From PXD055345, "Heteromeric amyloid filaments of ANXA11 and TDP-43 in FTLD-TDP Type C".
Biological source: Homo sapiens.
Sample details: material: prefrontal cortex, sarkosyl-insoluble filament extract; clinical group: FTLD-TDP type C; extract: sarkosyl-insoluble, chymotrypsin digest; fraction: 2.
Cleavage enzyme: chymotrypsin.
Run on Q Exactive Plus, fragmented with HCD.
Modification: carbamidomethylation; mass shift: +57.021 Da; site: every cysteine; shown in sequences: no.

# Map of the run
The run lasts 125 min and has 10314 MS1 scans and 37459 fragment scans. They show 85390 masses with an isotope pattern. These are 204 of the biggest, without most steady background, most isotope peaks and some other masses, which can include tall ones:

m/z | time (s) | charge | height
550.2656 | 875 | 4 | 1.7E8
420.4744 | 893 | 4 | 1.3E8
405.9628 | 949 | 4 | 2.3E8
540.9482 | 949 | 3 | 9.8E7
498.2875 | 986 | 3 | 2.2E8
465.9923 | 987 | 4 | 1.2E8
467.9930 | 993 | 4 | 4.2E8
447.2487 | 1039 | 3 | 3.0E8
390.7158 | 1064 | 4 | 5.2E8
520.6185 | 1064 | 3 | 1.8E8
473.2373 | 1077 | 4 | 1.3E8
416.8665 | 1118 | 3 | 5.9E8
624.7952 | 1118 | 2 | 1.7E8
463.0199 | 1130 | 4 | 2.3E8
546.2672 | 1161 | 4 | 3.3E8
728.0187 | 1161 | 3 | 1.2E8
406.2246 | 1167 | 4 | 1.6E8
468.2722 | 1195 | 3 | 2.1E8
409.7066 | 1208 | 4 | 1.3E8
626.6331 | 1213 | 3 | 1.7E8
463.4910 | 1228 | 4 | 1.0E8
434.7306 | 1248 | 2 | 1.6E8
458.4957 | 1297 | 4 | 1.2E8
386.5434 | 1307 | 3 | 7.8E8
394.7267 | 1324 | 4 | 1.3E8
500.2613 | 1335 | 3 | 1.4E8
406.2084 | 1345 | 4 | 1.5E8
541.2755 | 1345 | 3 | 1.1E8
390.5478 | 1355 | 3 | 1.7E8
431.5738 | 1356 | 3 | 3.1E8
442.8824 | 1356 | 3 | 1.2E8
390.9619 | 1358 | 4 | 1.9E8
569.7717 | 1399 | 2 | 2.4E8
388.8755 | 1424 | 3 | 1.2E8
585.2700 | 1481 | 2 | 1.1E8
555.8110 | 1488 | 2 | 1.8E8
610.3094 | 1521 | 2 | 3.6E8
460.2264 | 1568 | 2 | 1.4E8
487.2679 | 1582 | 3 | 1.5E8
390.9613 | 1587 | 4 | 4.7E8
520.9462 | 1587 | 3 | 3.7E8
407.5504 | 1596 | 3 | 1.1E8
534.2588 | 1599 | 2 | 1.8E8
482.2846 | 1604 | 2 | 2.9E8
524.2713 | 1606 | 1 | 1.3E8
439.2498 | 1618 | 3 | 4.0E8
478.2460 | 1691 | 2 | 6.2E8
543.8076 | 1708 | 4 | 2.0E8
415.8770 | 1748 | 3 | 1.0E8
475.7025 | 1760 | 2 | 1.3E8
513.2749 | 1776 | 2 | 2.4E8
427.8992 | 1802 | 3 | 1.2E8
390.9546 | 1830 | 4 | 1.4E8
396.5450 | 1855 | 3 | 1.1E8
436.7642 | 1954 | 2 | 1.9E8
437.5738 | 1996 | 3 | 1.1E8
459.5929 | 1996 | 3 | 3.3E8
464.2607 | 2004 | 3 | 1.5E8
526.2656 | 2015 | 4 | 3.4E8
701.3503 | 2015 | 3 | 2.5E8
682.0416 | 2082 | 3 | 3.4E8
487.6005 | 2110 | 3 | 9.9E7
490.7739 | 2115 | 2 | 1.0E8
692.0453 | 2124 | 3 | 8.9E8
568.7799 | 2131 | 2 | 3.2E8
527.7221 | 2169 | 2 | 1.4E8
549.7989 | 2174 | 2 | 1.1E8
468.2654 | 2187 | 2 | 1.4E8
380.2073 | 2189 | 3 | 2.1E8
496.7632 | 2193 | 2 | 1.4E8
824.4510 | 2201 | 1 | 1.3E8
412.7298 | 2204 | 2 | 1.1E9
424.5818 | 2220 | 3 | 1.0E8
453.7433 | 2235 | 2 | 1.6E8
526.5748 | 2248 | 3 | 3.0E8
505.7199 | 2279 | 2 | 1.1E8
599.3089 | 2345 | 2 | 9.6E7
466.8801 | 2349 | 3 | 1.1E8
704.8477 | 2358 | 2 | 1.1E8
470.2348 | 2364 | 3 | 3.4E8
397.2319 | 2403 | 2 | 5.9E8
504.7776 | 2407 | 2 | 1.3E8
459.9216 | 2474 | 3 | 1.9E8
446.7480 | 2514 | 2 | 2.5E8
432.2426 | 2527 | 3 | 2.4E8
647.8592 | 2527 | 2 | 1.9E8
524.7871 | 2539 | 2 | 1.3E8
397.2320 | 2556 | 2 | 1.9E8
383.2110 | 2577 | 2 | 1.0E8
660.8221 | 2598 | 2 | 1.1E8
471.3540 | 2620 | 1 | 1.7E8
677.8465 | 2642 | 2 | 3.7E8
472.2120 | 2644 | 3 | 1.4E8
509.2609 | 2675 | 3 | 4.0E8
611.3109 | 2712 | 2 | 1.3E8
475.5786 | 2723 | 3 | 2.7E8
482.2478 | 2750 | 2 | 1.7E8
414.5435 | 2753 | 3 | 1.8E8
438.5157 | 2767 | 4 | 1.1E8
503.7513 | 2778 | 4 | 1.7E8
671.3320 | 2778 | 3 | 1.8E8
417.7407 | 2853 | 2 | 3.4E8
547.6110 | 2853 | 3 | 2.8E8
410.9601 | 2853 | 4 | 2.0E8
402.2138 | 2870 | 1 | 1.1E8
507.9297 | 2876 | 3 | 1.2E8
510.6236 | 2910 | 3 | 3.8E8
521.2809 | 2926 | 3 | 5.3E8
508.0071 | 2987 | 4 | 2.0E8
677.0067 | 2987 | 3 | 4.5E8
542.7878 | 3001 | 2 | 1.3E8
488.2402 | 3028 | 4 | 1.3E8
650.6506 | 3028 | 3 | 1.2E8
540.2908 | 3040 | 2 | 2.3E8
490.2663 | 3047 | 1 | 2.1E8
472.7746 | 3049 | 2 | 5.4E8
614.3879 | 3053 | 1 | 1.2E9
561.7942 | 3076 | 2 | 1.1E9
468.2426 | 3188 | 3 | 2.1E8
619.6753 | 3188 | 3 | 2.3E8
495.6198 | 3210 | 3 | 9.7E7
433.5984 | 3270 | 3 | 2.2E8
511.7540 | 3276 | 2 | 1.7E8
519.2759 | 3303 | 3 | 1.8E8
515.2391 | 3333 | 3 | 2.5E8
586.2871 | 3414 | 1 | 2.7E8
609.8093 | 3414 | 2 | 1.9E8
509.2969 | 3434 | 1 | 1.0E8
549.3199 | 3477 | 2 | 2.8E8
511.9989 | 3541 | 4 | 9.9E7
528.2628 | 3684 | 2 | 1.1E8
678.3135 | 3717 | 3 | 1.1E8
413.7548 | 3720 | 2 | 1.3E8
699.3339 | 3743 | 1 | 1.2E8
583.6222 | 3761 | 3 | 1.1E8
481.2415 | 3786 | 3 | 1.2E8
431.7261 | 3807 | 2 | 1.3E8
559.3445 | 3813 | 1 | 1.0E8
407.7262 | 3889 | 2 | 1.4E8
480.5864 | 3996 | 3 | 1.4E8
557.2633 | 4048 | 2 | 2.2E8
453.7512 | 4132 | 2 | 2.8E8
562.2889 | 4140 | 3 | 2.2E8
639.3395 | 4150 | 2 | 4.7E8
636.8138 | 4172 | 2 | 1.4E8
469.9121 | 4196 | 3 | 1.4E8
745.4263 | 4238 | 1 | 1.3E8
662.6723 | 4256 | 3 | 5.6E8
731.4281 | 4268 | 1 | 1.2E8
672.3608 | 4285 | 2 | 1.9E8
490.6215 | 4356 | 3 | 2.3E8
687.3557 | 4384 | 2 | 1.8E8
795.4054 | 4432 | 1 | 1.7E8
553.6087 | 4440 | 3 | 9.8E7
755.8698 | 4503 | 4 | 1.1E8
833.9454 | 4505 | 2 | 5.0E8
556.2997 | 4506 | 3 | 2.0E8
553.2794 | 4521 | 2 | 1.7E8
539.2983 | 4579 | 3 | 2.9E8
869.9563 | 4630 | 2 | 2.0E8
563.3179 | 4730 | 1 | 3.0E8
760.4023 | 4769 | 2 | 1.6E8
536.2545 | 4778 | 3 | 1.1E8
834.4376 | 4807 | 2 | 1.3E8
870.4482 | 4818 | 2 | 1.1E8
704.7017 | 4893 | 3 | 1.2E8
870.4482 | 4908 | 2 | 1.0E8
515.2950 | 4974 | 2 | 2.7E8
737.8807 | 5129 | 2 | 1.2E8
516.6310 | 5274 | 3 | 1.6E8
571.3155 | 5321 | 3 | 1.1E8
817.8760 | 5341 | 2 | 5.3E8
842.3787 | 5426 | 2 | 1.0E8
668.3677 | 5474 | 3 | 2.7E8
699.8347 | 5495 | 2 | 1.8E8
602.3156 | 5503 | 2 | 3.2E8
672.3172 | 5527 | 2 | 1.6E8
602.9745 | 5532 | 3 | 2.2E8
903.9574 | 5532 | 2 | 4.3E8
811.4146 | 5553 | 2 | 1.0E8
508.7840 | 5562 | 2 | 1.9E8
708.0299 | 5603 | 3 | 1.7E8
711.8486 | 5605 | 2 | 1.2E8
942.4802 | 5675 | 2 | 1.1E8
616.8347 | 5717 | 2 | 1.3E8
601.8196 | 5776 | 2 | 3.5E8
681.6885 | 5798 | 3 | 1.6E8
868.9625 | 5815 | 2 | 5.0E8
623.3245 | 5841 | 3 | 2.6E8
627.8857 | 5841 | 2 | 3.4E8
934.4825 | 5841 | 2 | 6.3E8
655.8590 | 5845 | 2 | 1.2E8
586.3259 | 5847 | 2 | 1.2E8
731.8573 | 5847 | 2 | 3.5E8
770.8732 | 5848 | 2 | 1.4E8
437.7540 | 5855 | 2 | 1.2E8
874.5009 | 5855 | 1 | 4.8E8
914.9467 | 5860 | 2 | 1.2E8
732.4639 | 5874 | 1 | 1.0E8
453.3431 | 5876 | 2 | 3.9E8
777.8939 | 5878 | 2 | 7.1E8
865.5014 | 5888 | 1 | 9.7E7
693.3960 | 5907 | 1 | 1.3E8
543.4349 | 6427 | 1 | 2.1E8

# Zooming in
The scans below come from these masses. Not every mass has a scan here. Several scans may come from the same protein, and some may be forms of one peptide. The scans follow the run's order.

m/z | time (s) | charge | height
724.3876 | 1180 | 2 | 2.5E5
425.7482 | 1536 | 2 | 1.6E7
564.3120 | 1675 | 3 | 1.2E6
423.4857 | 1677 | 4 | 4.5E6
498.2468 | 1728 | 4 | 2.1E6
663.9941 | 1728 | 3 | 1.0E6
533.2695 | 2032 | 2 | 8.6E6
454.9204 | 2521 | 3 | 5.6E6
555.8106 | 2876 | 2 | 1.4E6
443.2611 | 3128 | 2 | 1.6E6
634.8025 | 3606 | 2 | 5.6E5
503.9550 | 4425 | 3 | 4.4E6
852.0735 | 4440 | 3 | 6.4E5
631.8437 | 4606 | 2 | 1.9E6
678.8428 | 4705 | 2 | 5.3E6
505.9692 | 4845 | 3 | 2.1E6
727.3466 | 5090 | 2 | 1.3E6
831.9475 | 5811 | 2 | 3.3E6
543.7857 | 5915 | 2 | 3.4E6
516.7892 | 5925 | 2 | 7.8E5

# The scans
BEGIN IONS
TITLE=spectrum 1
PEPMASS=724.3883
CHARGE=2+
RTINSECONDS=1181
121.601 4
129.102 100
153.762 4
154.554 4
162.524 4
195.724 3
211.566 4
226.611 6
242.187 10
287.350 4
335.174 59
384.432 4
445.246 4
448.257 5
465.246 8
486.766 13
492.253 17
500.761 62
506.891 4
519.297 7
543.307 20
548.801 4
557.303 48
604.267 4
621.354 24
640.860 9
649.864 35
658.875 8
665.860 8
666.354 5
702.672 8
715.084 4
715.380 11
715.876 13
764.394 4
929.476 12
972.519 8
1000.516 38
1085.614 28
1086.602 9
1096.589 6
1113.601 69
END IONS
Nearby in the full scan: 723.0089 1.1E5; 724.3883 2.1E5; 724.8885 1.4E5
Putative peptide: KNTRETAQAIKGM
Certainty: high, 90%
Competing matches: nothing close
Protein: Large ribosomal subunit protein uL22 (RPL17, P18621)
Ions assigned: 242.187: IK internal, 335.174: y3, 448.257: y4, 465.246: b8++, 492.253: b9-NH3++, 500.761: b9++, 519.297: y5, 557.303: b10++, 621.354: b11++, 640.860: b12-H2O++, 649.864: b12++, 715.380: parent-H2O++, 715.876: parent-NH3++, 929.476: b8, 972.519: a9, 1000.516: b9, 1096.589: b10-NH3, 1113.601: b10

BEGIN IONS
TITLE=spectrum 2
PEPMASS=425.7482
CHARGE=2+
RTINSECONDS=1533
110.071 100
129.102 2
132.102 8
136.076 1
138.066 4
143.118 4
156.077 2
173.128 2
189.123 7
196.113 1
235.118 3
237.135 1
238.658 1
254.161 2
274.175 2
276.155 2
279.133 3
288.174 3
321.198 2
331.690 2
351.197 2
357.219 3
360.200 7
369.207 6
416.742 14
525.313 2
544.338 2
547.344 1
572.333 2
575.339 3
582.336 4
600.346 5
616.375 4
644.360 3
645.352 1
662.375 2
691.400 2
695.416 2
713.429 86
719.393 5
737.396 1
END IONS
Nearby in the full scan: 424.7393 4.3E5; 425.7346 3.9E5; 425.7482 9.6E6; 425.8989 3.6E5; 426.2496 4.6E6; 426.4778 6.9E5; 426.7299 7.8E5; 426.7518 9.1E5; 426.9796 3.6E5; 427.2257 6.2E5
Putative peptide: HPRIASGL
Certainty: very high, 99%
Competing matches: nothing close
Protein: Glutathione S-transferase 3, mitochondrial (MGST3, O14880)
Ions assigned: 110.071: H immonium, 132.102: y1, 189.123: y2, 235.118: b2, 254.161: PR internal, 276.155: y3, 288.174: b5++, 331.690: b6++, 351.197: b7-H2O++, 357.219: y7++, 360.200: b7++, 416.742: parent-H2O++, 525.313: PRIAS internal, 547.344: a5, 575.339: b5, 582.336: PRIASG internal, 616.375: y6, 644.360: b6-H2O, 645.352: b6-NH3, 662.375: b6, 691.400: a7, 695.416: y7-H2O, 713.429: y7, 719.393: b7

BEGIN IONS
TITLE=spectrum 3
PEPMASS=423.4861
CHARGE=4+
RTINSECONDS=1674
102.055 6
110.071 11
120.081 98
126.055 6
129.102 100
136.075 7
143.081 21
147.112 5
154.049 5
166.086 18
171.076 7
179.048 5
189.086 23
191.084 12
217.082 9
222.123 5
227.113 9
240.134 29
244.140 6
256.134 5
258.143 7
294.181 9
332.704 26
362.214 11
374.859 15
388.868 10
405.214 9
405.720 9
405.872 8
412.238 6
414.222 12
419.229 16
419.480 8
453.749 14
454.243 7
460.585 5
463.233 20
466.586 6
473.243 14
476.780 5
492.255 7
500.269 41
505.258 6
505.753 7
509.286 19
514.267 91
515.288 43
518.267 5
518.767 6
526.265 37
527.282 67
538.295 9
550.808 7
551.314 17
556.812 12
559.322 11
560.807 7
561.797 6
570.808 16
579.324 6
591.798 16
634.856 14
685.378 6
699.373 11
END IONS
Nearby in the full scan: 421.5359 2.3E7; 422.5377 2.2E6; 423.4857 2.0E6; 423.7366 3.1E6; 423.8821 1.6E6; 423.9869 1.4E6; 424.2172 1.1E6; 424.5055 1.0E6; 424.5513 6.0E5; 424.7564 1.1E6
Putative peptide: SRTQTPRAELKEKF
Certainty: very high, 99%
Competing matches: nothing close
Protein: Prostaglandin-H2 D-isomerase (PTGDS, P41222)
Ions assigned: 102.055: E immonium, 120.081: F immonium, 166.086: y1, 227.113: b2-NH3, 240.134: KE-H2O internal, 244.140: b2, 258.143: KE internal, 294.181: y2, 332.704: y5++, 405.214: y3-H2O, 414.222: b7++, 419.229: parent-NH3++++, 419.480: parent-NH3++++ 13C, 454.243: PRAE internal, 466.586: b12+++, 473.243: b4, 500.269: ELKE internal, 505.258: b9-H2O++, 505.753: b9-NH3++, 509.286: b13+++, 514.267: b9++, 550.808: y9-NH3++, 551.314: y4, 559.322: y9++, 570.808: b10++, 634.856: b11++, 699.373: b12++

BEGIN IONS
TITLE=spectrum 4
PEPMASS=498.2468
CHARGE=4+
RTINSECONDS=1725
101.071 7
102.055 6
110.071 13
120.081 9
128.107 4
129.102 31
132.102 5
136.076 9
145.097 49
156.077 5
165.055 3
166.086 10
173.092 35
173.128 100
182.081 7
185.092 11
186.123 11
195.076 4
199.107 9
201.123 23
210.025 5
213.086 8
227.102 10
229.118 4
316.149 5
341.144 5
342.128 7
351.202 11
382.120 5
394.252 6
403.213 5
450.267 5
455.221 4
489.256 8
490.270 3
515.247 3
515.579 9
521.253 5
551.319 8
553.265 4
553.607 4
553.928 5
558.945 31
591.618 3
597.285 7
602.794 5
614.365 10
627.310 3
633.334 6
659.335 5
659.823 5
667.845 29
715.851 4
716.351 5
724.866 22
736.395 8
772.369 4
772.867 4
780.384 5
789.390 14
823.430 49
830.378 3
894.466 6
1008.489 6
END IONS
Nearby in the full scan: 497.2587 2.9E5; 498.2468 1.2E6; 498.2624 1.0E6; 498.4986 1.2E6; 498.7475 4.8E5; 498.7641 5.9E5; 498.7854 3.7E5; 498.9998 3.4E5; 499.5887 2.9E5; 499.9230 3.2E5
Putative peptide: SLDPENPTKSCKSRGSNL
Certainty: very high, 99%
Competing matches: nothing close
Protein: Large ribosomal subunit protein uL22 (RPL17, P18621)
Ions assigned: 102.055: E immonium, 132.102: y1, 173.128: a2, 201.123: b2, 229.118: y2-NH3, 316.149: b3, 341.144: PEN internal, 342.128: DPE internal, 553.265: b15+++, 558.945: y15+++, 597.285: y16+++, 633.334: y6, 659.335: y12-NH3++, 667.845: y12++, 716.351: y13-NH3++, 724.866: y13++, 780.384: y14-H2O++, 789.390: y14++, 1008.489: y9

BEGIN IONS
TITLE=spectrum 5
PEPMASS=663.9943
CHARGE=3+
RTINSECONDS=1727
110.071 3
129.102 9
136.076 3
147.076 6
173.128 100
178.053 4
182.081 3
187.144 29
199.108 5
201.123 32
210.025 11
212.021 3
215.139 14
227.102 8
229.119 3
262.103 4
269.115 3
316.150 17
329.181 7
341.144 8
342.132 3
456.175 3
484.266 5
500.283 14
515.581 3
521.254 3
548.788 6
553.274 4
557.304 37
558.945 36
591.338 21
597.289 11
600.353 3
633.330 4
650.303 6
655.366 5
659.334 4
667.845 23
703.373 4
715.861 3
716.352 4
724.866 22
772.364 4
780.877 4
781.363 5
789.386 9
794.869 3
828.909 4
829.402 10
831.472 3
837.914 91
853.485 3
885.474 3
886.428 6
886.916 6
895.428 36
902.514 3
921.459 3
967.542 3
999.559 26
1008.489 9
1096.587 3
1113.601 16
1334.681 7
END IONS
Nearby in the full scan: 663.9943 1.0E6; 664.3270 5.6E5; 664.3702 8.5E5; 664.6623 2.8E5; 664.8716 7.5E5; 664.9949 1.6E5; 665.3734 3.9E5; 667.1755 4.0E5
The same neutral mass as scan 4, in a different charge state and at about the same time. Shared peaks include scan 4's b3, y6, y9, y12++, y13++, y14++, y15+++ and y16+++.
Putative peptide: SLDPENPTKSCKSRGSNL
Certainty: very high, 99%
Competing matches: nothing close
Protein: Large ribosomal subunit protein uL22 (RPL17, P18621)
Ions assigned: 173.128: a2, 199.108: PT internal, 201.123: b2, 227.102: PE internal, 229.119: y2-NH3, 316.150: b3, 341.144: PEN internal, 456.175: DPEN internal, 558.945: y15+++, 597.289: y16+++, 633.330: y6, 659.334: y12-NH3++, 667.845: y12++, 715.861: y13-H2O++, 716.352: y13-NH3++, 724.866: y13++, 780.877: y14-NH3++, 789.386: y14++, 828.909: y15-H2O++, 829.402: b15++, 837.914: y15++, 886.428: y16-H2O++, 886.916: y16-NH3++, 895.428: y16++, 921.459: y8, 1008.489: y9, 1334.681: y12

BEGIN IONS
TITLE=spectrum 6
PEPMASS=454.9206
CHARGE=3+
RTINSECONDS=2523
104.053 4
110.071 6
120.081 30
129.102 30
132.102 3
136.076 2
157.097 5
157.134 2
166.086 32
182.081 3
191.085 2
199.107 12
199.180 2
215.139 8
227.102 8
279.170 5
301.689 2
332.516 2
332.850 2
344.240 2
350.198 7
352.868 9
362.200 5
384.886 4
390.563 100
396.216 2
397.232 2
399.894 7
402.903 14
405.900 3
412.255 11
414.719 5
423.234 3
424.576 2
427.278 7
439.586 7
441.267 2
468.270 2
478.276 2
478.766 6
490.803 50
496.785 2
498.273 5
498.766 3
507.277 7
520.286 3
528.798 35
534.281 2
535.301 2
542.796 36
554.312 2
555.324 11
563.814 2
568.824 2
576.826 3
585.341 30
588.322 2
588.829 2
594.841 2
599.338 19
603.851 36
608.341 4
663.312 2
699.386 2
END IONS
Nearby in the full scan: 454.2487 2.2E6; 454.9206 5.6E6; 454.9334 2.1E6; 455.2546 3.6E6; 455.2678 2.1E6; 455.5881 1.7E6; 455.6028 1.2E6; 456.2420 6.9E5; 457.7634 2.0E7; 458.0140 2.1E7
Putative peptide: RASLRDEKGALF
Certainty: very high, 99%
Competing matches: nothing close
Protein: Acyl-coenzyme A thioesterase 2, mitochondrial (ACOT2, P49753) (or a close relative)
Ions assigned: 120.081: F immonium, 166.086: y1, 279.170: y2, 350.198: b6++, 414.719: b7++, 478.766: b8++, 498.273: b9-H2O++, 498.766: b9-NH3++, 507.277: b9++, 534.281: b10-NH3++, 542.796: b10++, 599.338: b11++, 699.386: b6

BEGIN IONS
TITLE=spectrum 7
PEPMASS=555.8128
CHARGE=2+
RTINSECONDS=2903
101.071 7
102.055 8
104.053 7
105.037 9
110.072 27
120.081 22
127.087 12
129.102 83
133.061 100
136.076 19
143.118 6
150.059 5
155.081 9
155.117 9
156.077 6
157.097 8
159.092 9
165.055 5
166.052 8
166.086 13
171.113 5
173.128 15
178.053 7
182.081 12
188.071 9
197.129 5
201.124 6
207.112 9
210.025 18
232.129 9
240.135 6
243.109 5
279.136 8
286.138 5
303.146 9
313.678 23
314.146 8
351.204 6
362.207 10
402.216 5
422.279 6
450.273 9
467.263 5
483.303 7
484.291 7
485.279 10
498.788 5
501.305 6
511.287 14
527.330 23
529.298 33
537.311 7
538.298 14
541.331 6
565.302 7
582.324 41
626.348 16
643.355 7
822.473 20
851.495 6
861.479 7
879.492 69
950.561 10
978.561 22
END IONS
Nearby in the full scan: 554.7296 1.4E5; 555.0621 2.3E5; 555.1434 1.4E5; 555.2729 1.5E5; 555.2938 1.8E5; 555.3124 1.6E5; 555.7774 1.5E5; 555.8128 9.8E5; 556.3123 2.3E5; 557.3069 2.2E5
Putative peptide: KGETLPPVGVN
Certainty: very high, 99%
Competing matches: nothing close
Protein: Acyl-coenzyme A thioesterase 2, mitochondrial (ACOT2, P49753) (or a close relative)
Ions assigned: 102.055: E immonium, 129.102: VG-CO internal, 133.061: y1, 157.097: VG internal, 197.129: PV internal, 232.129: y2, 313.678: b6++, 351.204: PPVG internal, 362.207: b7++, 450.273: PPVGV internal, 501.305: a5, 511.287: b5-H2O, 529.298: b5, 565.302: y6-NH3, 582.324: y6, 626.348: b6, 822.473: b8, 851.495: a9, 861.479: b9-H2O, 879.492: b9, 950.561: a10, 978.561: b10

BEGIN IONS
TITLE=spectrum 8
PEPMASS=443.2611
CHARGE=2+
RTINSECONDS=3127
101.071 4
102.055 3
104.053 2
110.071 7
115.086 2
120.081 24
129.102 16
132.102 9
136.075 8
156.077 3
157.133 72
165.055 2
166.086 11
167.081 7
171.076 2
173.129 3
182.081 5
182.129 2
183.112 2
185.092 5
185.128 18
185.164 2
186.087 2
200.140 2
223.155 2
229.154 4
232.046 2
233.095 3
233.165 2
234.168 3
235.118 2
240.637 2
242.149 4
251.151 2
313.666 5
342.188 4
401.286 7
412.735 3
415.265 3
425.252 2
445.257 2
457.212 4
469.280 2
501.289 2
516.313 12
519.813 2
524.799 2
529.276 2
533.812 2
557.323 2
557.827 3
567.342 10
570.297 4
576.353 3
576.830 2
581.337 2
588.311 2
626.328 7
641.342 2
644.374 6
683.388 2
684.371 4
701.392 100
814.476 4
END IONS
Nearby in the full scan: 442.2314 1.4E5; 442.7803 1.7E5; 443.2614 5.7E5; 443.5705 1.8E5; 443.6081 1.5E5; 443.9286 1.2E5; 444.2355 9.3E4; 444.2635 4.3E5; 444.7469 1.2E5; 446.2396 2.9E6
Putative peptide: ALGQDRIL
Certainty: very high, 99%
Competing matches: nothing close
Protein: D-dopachrome decarboxylase (DDT, P30046)
Ions assigned: 101.071: Q immonium, 132.102: y1, 157.133: a2, 185.128: b2, 186.087: GQ internal, 242.149: b3, 401.286: y3, 457.212: GQDR internal, 516.313: y4, 641.342: b6, 644.374: y5, 683.388: y6-H2O, 684.371: y6-NH3, 701.392: y6, 814.476: y7

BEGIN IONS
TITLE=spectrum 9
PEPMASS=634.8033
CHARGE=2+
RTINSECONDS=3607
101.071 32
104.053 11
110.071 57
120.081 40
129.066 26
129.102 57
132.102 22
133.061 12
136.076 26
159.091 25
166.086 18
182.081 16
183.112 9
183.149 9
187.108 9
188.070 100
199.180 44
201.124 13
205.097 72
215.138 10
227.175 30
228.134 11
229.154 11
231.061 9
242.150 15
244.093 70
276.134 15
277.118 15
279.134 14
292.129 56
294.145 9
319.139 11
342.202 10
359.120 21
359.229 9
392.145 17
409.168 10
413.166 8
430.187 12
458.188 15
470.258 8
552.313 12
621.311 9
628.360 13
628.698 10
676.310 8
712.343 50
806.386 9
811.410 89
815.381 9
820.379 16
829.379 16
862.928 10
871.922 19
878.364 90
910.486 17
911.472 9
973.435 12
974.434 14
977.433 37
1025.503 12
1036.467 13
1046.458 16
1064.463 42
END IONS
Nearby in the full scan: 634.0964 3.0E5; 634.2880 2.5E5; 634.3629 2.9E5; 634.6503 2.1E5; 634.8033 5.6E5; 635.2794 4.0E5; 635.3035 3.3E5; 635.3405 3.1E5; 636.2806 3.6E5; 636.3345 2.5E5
Putative peptide: GADDVVCTRIY
Certainty: high, 90%
Competing matches: nothing close
Protein: Cellular retinoic acid-binding protein 1 (CRABP1, P29762)
Ions assigned: 101.071: a2, 129.066: b2, 136.076: Y immonium, 182.081: y1, 244.093: b3, 359.120: b4, 458.188: b5, 552.313: y4, 712.343: y5, 811.410: y6, 910.486: y7, 974.434: b9, 1025.503: y8

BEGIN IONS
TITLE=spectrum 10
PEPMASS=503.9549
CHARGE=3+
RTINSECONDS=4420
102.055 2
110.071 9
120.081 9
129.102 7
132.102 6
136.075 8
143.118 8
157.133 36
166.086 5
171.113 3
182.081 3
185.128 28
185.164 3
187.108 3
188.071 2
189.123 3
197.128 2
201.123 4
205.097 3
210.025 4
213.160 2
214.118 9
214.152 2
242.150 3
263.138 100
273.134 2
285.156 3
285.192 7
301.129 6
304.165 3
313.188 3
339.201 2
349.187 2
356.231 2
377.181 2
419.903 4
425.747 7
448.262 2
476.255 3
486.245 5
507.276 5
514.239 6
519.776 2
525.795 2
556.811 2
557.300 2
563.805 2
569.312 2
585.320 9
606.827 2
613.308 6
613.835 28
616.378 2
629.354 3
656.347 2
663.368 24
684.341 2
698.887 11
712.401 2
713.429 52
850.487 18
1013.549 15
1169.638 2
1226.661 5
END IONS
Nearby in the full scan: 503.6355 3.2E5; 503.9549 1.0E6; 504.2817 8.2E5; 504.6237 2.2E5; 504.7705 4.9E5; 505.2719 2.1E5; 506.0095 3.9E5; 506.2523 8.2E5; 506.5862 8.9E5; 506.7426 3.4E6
Relative to scan 2, this peptide measures about 659.36 Da heavier. Shared peaks include scan 2's y1, y2, y6 and y7.
Putative peptide: LAVGGVYHPRIASGL
Certainty: very high, 99%
Competing matches: nothing close
Protein: Glutathione S-transferase 3, mitochondrial (MGST3, O14880)
Ions assigned: 110.071: H immonium, 132.102: y1, 136.075: Y immonium, 157.133: a2, 171.113: y2-H2O, 185.128: b2, 189.123: y2, 214.118: VGG internal, 263.138: VY internal, 273.134: YH-CO internal, 285.156: AVGG internal, 301.129: YH internal, 313.188: VGGV internal, 377.181: GGVY internal, 425.747: y8++, 507.276: y9++, 525.795: b10++, 556.811: y10++, 585.320: y11++, 613.835: y12++, 616.378: y6, 663.368: y13++, 698.887: y14++, 713.429: y7, 850.487: y8, 1013.549: y9, 1169.638: y11, 1226.661: y12

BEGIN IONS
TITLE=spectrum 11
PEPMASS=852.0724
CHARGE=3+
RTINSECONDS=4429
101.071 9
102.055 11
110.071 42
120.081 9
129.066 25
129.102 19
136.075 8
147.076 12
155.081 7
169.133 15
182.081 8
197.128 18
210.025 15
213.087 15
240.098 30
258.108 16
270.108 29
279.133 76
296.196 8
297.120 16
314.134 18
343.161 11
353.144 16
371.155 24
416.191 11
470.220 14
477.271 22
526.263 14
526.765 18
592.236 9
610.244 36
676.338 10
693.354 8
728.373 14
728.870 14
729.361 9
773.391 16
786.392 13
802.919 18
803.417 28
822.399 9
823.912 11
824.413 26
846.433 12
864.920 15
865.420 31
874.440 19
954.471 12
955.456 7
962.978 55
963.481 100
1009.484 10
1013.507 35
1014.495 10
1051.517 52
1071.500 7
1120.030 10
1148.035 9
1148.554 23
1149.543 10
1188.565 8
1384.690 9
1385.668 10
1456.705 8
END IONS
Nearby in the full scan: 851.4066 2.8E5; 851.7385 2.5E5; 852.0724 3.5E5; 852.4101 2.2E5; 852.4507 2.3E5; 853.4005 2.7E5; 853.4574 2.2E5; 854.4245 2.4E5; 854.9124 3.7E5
Putative peptide: unassigned

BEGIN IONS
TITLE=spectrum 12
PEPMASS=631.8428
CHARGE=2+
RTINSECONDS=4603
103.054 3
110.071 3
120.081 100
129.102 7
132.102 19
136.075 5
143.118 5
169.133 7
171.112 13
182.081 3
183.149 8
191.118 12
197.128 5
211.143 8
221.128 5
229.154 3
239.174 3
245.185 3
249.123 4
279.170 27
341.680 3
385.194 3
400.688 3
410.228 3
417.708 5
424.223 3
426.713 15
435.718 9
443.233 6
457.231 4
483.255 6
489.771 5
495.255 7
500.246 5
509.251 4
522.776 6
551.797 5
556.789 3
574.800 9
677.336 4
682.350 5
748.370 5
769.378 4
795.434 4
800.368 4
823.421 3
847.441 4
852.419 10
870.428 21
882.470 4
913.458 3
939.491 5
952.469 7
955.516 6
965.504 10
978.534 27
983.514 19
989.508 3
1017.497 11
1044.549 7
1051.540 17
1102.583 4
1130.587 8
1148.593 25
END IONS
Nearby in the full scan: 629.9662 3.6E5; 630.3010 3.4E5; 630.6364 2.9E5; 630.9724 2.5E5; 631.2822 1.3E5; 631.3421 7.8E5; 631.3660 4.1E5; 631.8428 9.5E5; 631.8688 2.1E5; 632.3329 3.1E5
Putative peptide: IPVERAESTFL with an M+1 precursor
Certainty: very high, 99%
Competing matches: nothing close
Protein: Acyl-coenzyme A thioesterase 2, mitochondrial (ACOT2, P49753) (or a close relative)
Ions assigned: 120.081: F immonium, 132.102: y1, 169.133: PV-CO internal, 183.149: a2, 197.128: PV internal, 211.143: b2, 221.128: TF-CO internal, 249.123: TF internal, 279.170: y2, 483.255: b9-H2O++, 556.789: b10-H2O++, 574.800: y10++, 682.350: PVERAE internal, 795.434: b7, 823.421: y7, 882.470: b8, 952.469: y8, 955.516: a9, 965.504: b9-H2O, 983.514: b9, 1051.540: y9, 1102.583: a10, 1130.587: b10, 1148.593: y10

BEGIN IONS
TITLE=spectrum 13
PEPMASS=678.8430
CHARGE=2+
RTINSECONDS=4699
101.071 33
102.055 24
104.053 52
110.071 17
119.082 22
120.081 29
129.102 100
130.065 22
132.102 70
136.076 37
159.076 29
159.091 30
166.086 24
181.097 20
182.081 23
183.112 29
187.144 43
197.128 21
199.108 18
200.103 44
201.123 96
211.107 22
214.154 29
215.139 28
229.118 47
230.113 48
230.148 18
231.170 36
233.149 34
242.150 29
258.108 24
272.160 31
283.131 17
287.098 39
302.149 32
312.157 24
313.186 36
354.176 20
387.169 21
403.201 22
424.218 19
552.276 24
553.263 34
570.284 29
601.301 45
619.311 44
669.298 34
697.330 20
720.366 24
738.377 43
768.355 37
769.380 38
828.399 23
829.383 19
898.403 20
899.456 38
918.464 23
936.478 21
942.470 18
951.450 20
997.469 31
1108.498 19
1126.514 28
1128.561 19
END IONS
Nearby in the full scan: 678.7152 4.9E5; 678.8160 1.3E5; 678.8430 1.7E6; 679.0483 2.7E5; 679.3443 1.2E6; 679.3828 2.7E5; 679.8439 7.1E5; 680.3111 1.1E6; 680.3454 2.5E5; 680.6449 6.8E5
Putative peptide: QLAQEPAPTMGTL
Certainty: very high, 99%
Competing matches: nothing close
Protein: G-protein coupled receptor 37-like 1 (GPR37L1, O60883)
Ions assigned: 101.071: a1, 102.055: E immonium, 104.053: M immonium, 132.102: y1, 214.154: a2, 215.139: y2-H2O, 233.149: y2, 242.150: b2, 272.160: y3-H2O, 313.186: b3, 387.169: PTMG internal, 403.201: y4-H2O, 424.218: b4-NH3, 552.276: b5-H2O, 553.263: b5-NH3, 570.284: b5, 601.301: y6-H2O, 619.311: y6, 720.366: b7-H2O, 738.377: b7, 918.464: b9-H2O, 936.478: b9

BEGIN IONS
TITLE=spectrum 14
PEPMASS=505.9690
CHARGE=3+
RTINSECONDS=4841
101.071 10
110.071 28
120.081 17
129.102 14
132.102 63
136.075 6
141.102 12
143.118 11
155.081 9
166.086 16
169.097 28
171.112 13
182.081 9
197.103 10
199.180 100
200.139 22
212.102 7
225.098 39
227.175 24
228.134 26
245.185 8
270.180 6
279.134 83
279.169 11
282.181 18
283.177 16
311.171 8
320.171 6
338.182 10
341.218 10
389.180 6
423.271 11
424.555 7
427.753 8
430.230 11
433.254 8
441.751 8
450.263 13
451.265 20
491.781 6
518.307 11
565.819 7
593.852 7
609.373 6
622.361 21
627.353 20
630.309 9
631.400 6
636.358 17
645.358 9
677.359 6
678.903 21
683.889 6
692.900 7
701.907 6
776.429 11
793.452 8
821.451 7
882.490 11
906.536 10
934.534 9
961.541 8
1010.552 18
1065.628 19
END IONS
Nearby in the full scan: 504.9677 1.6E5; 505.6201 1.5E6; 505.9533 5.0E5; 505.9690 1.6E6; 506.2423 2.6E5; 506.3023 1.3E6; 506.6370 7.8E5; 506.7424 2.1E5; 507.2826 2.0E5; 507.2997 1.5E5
Putative peptide: LLSHPEVKGPGVGLL
Certainty: very high, 99%
Competing matches: nothing close
Protein: Acyl-coenzyme A thioesterase 2, mitochondrial (ACOT2, P49753) (or a close relative)
Ions assigned: 110.071: H immonium, 132.102: y1, 199.180: a2, 212.102: GPG internal, 227.175: b2, 245.185: y2, 270.180: VGL internal, 283.177: KGP internal, 311.171: GPGV internal, 320.171: LSH-H2O internal, 338.182: LSH internal, 423.271: a4, 433.254: b4-H2O, 451.265: b4, 627.353: b13-H2O++, 636.358: b13++, 645.358: y13++, 677.359: b6, 683.889: b14-H2O++, 692.900: b14++, 701.907: y14++, 776.429: b7, 961.541: b9, 1065.628: y11

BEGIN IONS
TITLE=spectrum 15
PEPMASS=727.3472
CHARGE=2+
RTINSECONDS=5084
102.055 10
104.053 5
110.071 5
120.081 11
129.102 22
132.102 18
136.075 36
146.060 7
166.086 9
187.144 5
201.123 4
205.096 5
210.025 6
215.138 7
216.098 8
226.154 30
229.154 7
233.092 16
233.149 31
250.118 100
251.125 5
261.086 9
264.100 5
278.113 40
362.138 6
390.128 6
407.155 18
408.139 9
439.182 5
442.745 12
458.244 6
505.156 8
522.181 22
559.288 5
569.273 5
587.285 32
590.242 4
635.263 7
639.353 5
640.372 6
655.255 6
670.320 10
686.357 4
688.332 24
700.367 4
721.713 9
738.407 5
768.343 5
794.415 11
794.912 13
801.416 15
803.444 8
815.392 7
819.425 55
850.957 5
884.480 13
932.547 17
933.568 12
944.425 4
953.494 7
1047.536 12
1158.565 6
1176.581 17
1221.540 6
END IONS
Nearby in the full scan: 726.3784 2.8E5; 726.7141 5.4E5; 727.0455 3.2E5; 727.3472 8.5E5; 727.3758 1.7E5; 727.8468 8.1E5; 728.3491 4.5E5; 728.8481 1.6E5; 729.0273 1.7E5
Putative peptide: NYEDLPKTMETL
Certainty: very high, 99%
Competing matches: nothing close
Protein: Acyl-coenzyme A thioesterase 2, mitochondrial (ACOT2, P49753) (or a close relative)
Ions assigned: 102.055: E immonium, 104.053: M immonium, 132.102: y1, 136.075: Y immonium, 215.138: y2-H2O, 226.154: PK internal, 233.149: y2, 250.118: a2, 261.086: b2-NH3, 278.113: b2, 362.138: TME internal, 390.128: b3-NH3, 407.155: b3, 408.139: YED internal, 458.244: y8-NH3++, 505.156: b4-NH3, 522.181: b4, 587.285: PKTME internal, 635.263: b5, 670.320: y11++, 688.332: PKTMET internal, 801.416: y7-H2O, 819.425: y7, 944.425: b8-NH3, 1047.536: y9, 1158.565: y10-H2O, 1176.581: y10, 1221.540: b10

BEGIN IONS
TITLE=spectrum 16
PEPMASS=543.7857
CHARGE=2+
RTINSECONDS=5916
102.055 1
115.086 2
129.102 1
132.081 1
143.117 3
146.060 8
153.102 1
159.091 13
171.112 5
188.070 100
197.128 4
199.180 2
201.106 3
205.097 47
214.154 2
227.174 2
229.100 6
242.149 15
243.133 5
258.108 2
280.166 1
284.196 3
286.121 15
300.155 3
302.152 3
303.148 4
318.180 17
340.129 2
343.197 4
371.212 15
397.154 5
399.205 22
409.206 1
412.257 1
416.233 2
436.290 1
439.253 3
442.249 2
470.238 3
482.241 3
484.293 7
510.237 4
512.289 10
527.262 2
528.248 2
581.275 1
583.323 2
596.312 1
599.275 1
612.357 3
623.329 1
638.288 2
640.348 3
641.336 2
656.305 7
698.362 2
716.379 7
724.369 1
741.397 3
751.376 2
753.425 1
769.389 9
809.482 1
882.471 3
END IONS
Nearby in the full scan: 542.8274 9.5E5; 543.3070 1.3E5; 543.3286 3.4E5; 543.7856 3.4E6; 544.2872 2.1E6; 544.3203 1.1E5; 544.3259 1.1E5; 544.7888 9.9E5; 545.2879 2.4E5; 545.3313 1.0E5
Putative peptide: AGLEPMGLLW
Certainty: high, 95%
Competing matches: nothing close
Protein: Acyl-coenzyme A thioesterase 2, mitochondrial (ACOT2, P49753) (or a close relative)
Ions assigned: 102.055: E immonium, 159.091: W immonium, 205.097: y1, 214.154: a3, 242.149: b3, 284.196: GLL internal, 286.121: PMG internal, 300.155: GLE internal, 302.152: MGL internal, 318.180: y2, 399.205: PMGL internal, 512.289: PMGLL internal, 581.275: b6-H2O, 638.288: b7-H2O, 656.305: b7, 716.379: y6, 741.397: a8, 751.376: b8-H2O, 769.389: b8, 882.471: b9

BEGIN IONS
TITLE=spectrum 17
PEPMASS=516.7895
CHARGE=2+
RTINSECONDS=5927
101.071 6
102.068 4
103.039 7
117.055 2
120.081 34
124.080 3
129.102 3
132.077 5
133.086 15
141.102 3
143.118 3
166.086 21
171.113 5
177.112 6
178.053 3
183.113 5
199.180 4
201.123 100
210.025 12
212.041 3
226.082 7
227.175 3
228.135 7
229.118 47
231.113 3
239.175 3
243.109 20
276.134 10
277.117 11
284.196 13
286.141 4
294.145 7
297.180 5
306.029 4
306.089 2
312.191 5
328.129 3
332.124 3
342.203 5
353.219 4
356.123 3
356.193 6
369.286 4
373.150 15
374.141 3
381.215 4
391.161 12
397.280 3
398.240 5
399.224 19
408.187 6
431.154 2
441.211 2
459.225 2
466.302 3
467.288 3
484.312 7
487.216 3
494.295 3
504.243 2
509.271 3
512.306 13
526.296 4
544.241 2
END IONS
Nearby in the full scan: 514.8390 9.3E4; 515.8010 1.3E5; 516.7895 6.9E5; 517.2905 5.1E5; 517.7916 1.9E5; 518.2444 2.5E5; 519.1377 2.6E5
Putative peptide: DLLGLINQF
Certainty: very high, 99%
Competing matches: nothing close
Protein: G-protein coupled receptor 37-like 1 (GPR37L1, O60883)
Ions assigned: 101.071: Q immonium, 120.081: F immonium, 143.118: LG-CO internal, 166.086: y1, 171.113: LG internal, 199.180: LL-CO internal, 201.123: a2, 227.175: LL internal, 228.135: IN internal, 229.118: b2, 243.109: NQ internal, 276.134: y2-H2O, 277.117: y2-NH3, 284.196: LLG internal, 294.145: y2, 342.203: b3, 356.193: INQ internal, 381.215: b4-H2O, 391.161: y3-NH3, 397.280: LLGL internal, 398.240: GLIN internal, 399.224: b4, 408.187: y3, 484.312: a5, 494.295: b5-H2O, 504.243: y4-NH3, 512.306: b5

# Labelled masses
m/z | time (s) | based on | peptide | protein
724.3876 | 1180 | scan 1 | KNTRETAQAIKGM | RPL17
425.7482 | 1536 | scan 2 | HPRIASGL | MGST3
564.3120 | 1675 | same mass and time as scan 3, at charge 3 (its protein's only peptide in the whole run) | SRTQTPRAELKEKF | PTGDS (rests on one peptide)
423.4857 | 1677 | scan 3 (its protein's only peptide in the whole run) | SRTQTPRAELKEKF | PTGDS (rests on one peptide)
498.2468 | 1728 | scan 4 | SLDPENPTKSCKSRGSNL | RPL17
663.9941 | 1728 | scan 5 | SLDPENPTKSCKSRGSNL | RPL17
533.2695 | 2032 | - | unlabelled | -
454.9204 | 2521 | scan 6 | RASLRDEKGALF | ACOT2 (or a close relative)
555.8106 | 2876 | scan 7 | KGETLPPVGVN | ACOT2 (or a close relative)
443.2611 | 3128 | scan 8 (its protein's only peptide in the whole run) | ALGQDRIL | DDT (rests on one peptide)
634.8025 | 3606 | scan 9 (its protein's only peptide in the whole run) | GADDVVCTRIY | CRABP1 (rests on one peptide)
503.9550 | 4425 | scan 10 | LAVGGVYHPRIASGL | MGST3
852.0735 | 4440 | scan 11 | unlabelled | -
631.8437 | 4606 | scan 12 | IPVERAESTFL with an M+1 precursor | ACOT2 (or a close relative)
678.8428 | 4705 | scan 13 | QLAQEPAPTMGTL | GPR37L1
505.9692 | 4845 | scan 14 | LLSHPEVKGPGVGLL | ACOT2 (or a close relative)
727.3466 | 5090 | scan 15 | NYEDLPKTMETL | ACOT2 (or a close relative)
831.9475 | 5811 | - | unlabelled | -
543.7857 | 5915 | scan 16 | AGLEPMGLLW | ACOT2 (or a close relative)
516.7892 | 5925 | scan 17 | DLLGLINQF | GPR37L1

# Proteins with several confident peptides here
- Scans 1, 4 and 5: 2 peptides of Large ribosomal subunit protein uL22 (RPL17, P18621). These scans cover residues 5-22 and 27-39 of its 184 residues.
- Scans 2 and 10: 2 peptides of Glutathione S-transferase 3, mitochondrial (MGST3, O14880). These scans cover residues 75-89 of its 152 residues.
- Scans 6, 7, 12, 14, 15 and 16: 6 peptides of Acyl-coenzyme A thioesterase 2, mitochondrial (ACOT2, P49753). These scans cover residues 97-108, 135-144, 254-265, 277-291, 330-340 and 371-381 of its 483 residues. Each could also come from a close relative.
- Scans 13 and 17: 2 peptides of G-protein coupled receptor 37-like 1 (GPR37L1, O60883). These scans cover residues 271-283 and 395-403 of its 481 residues.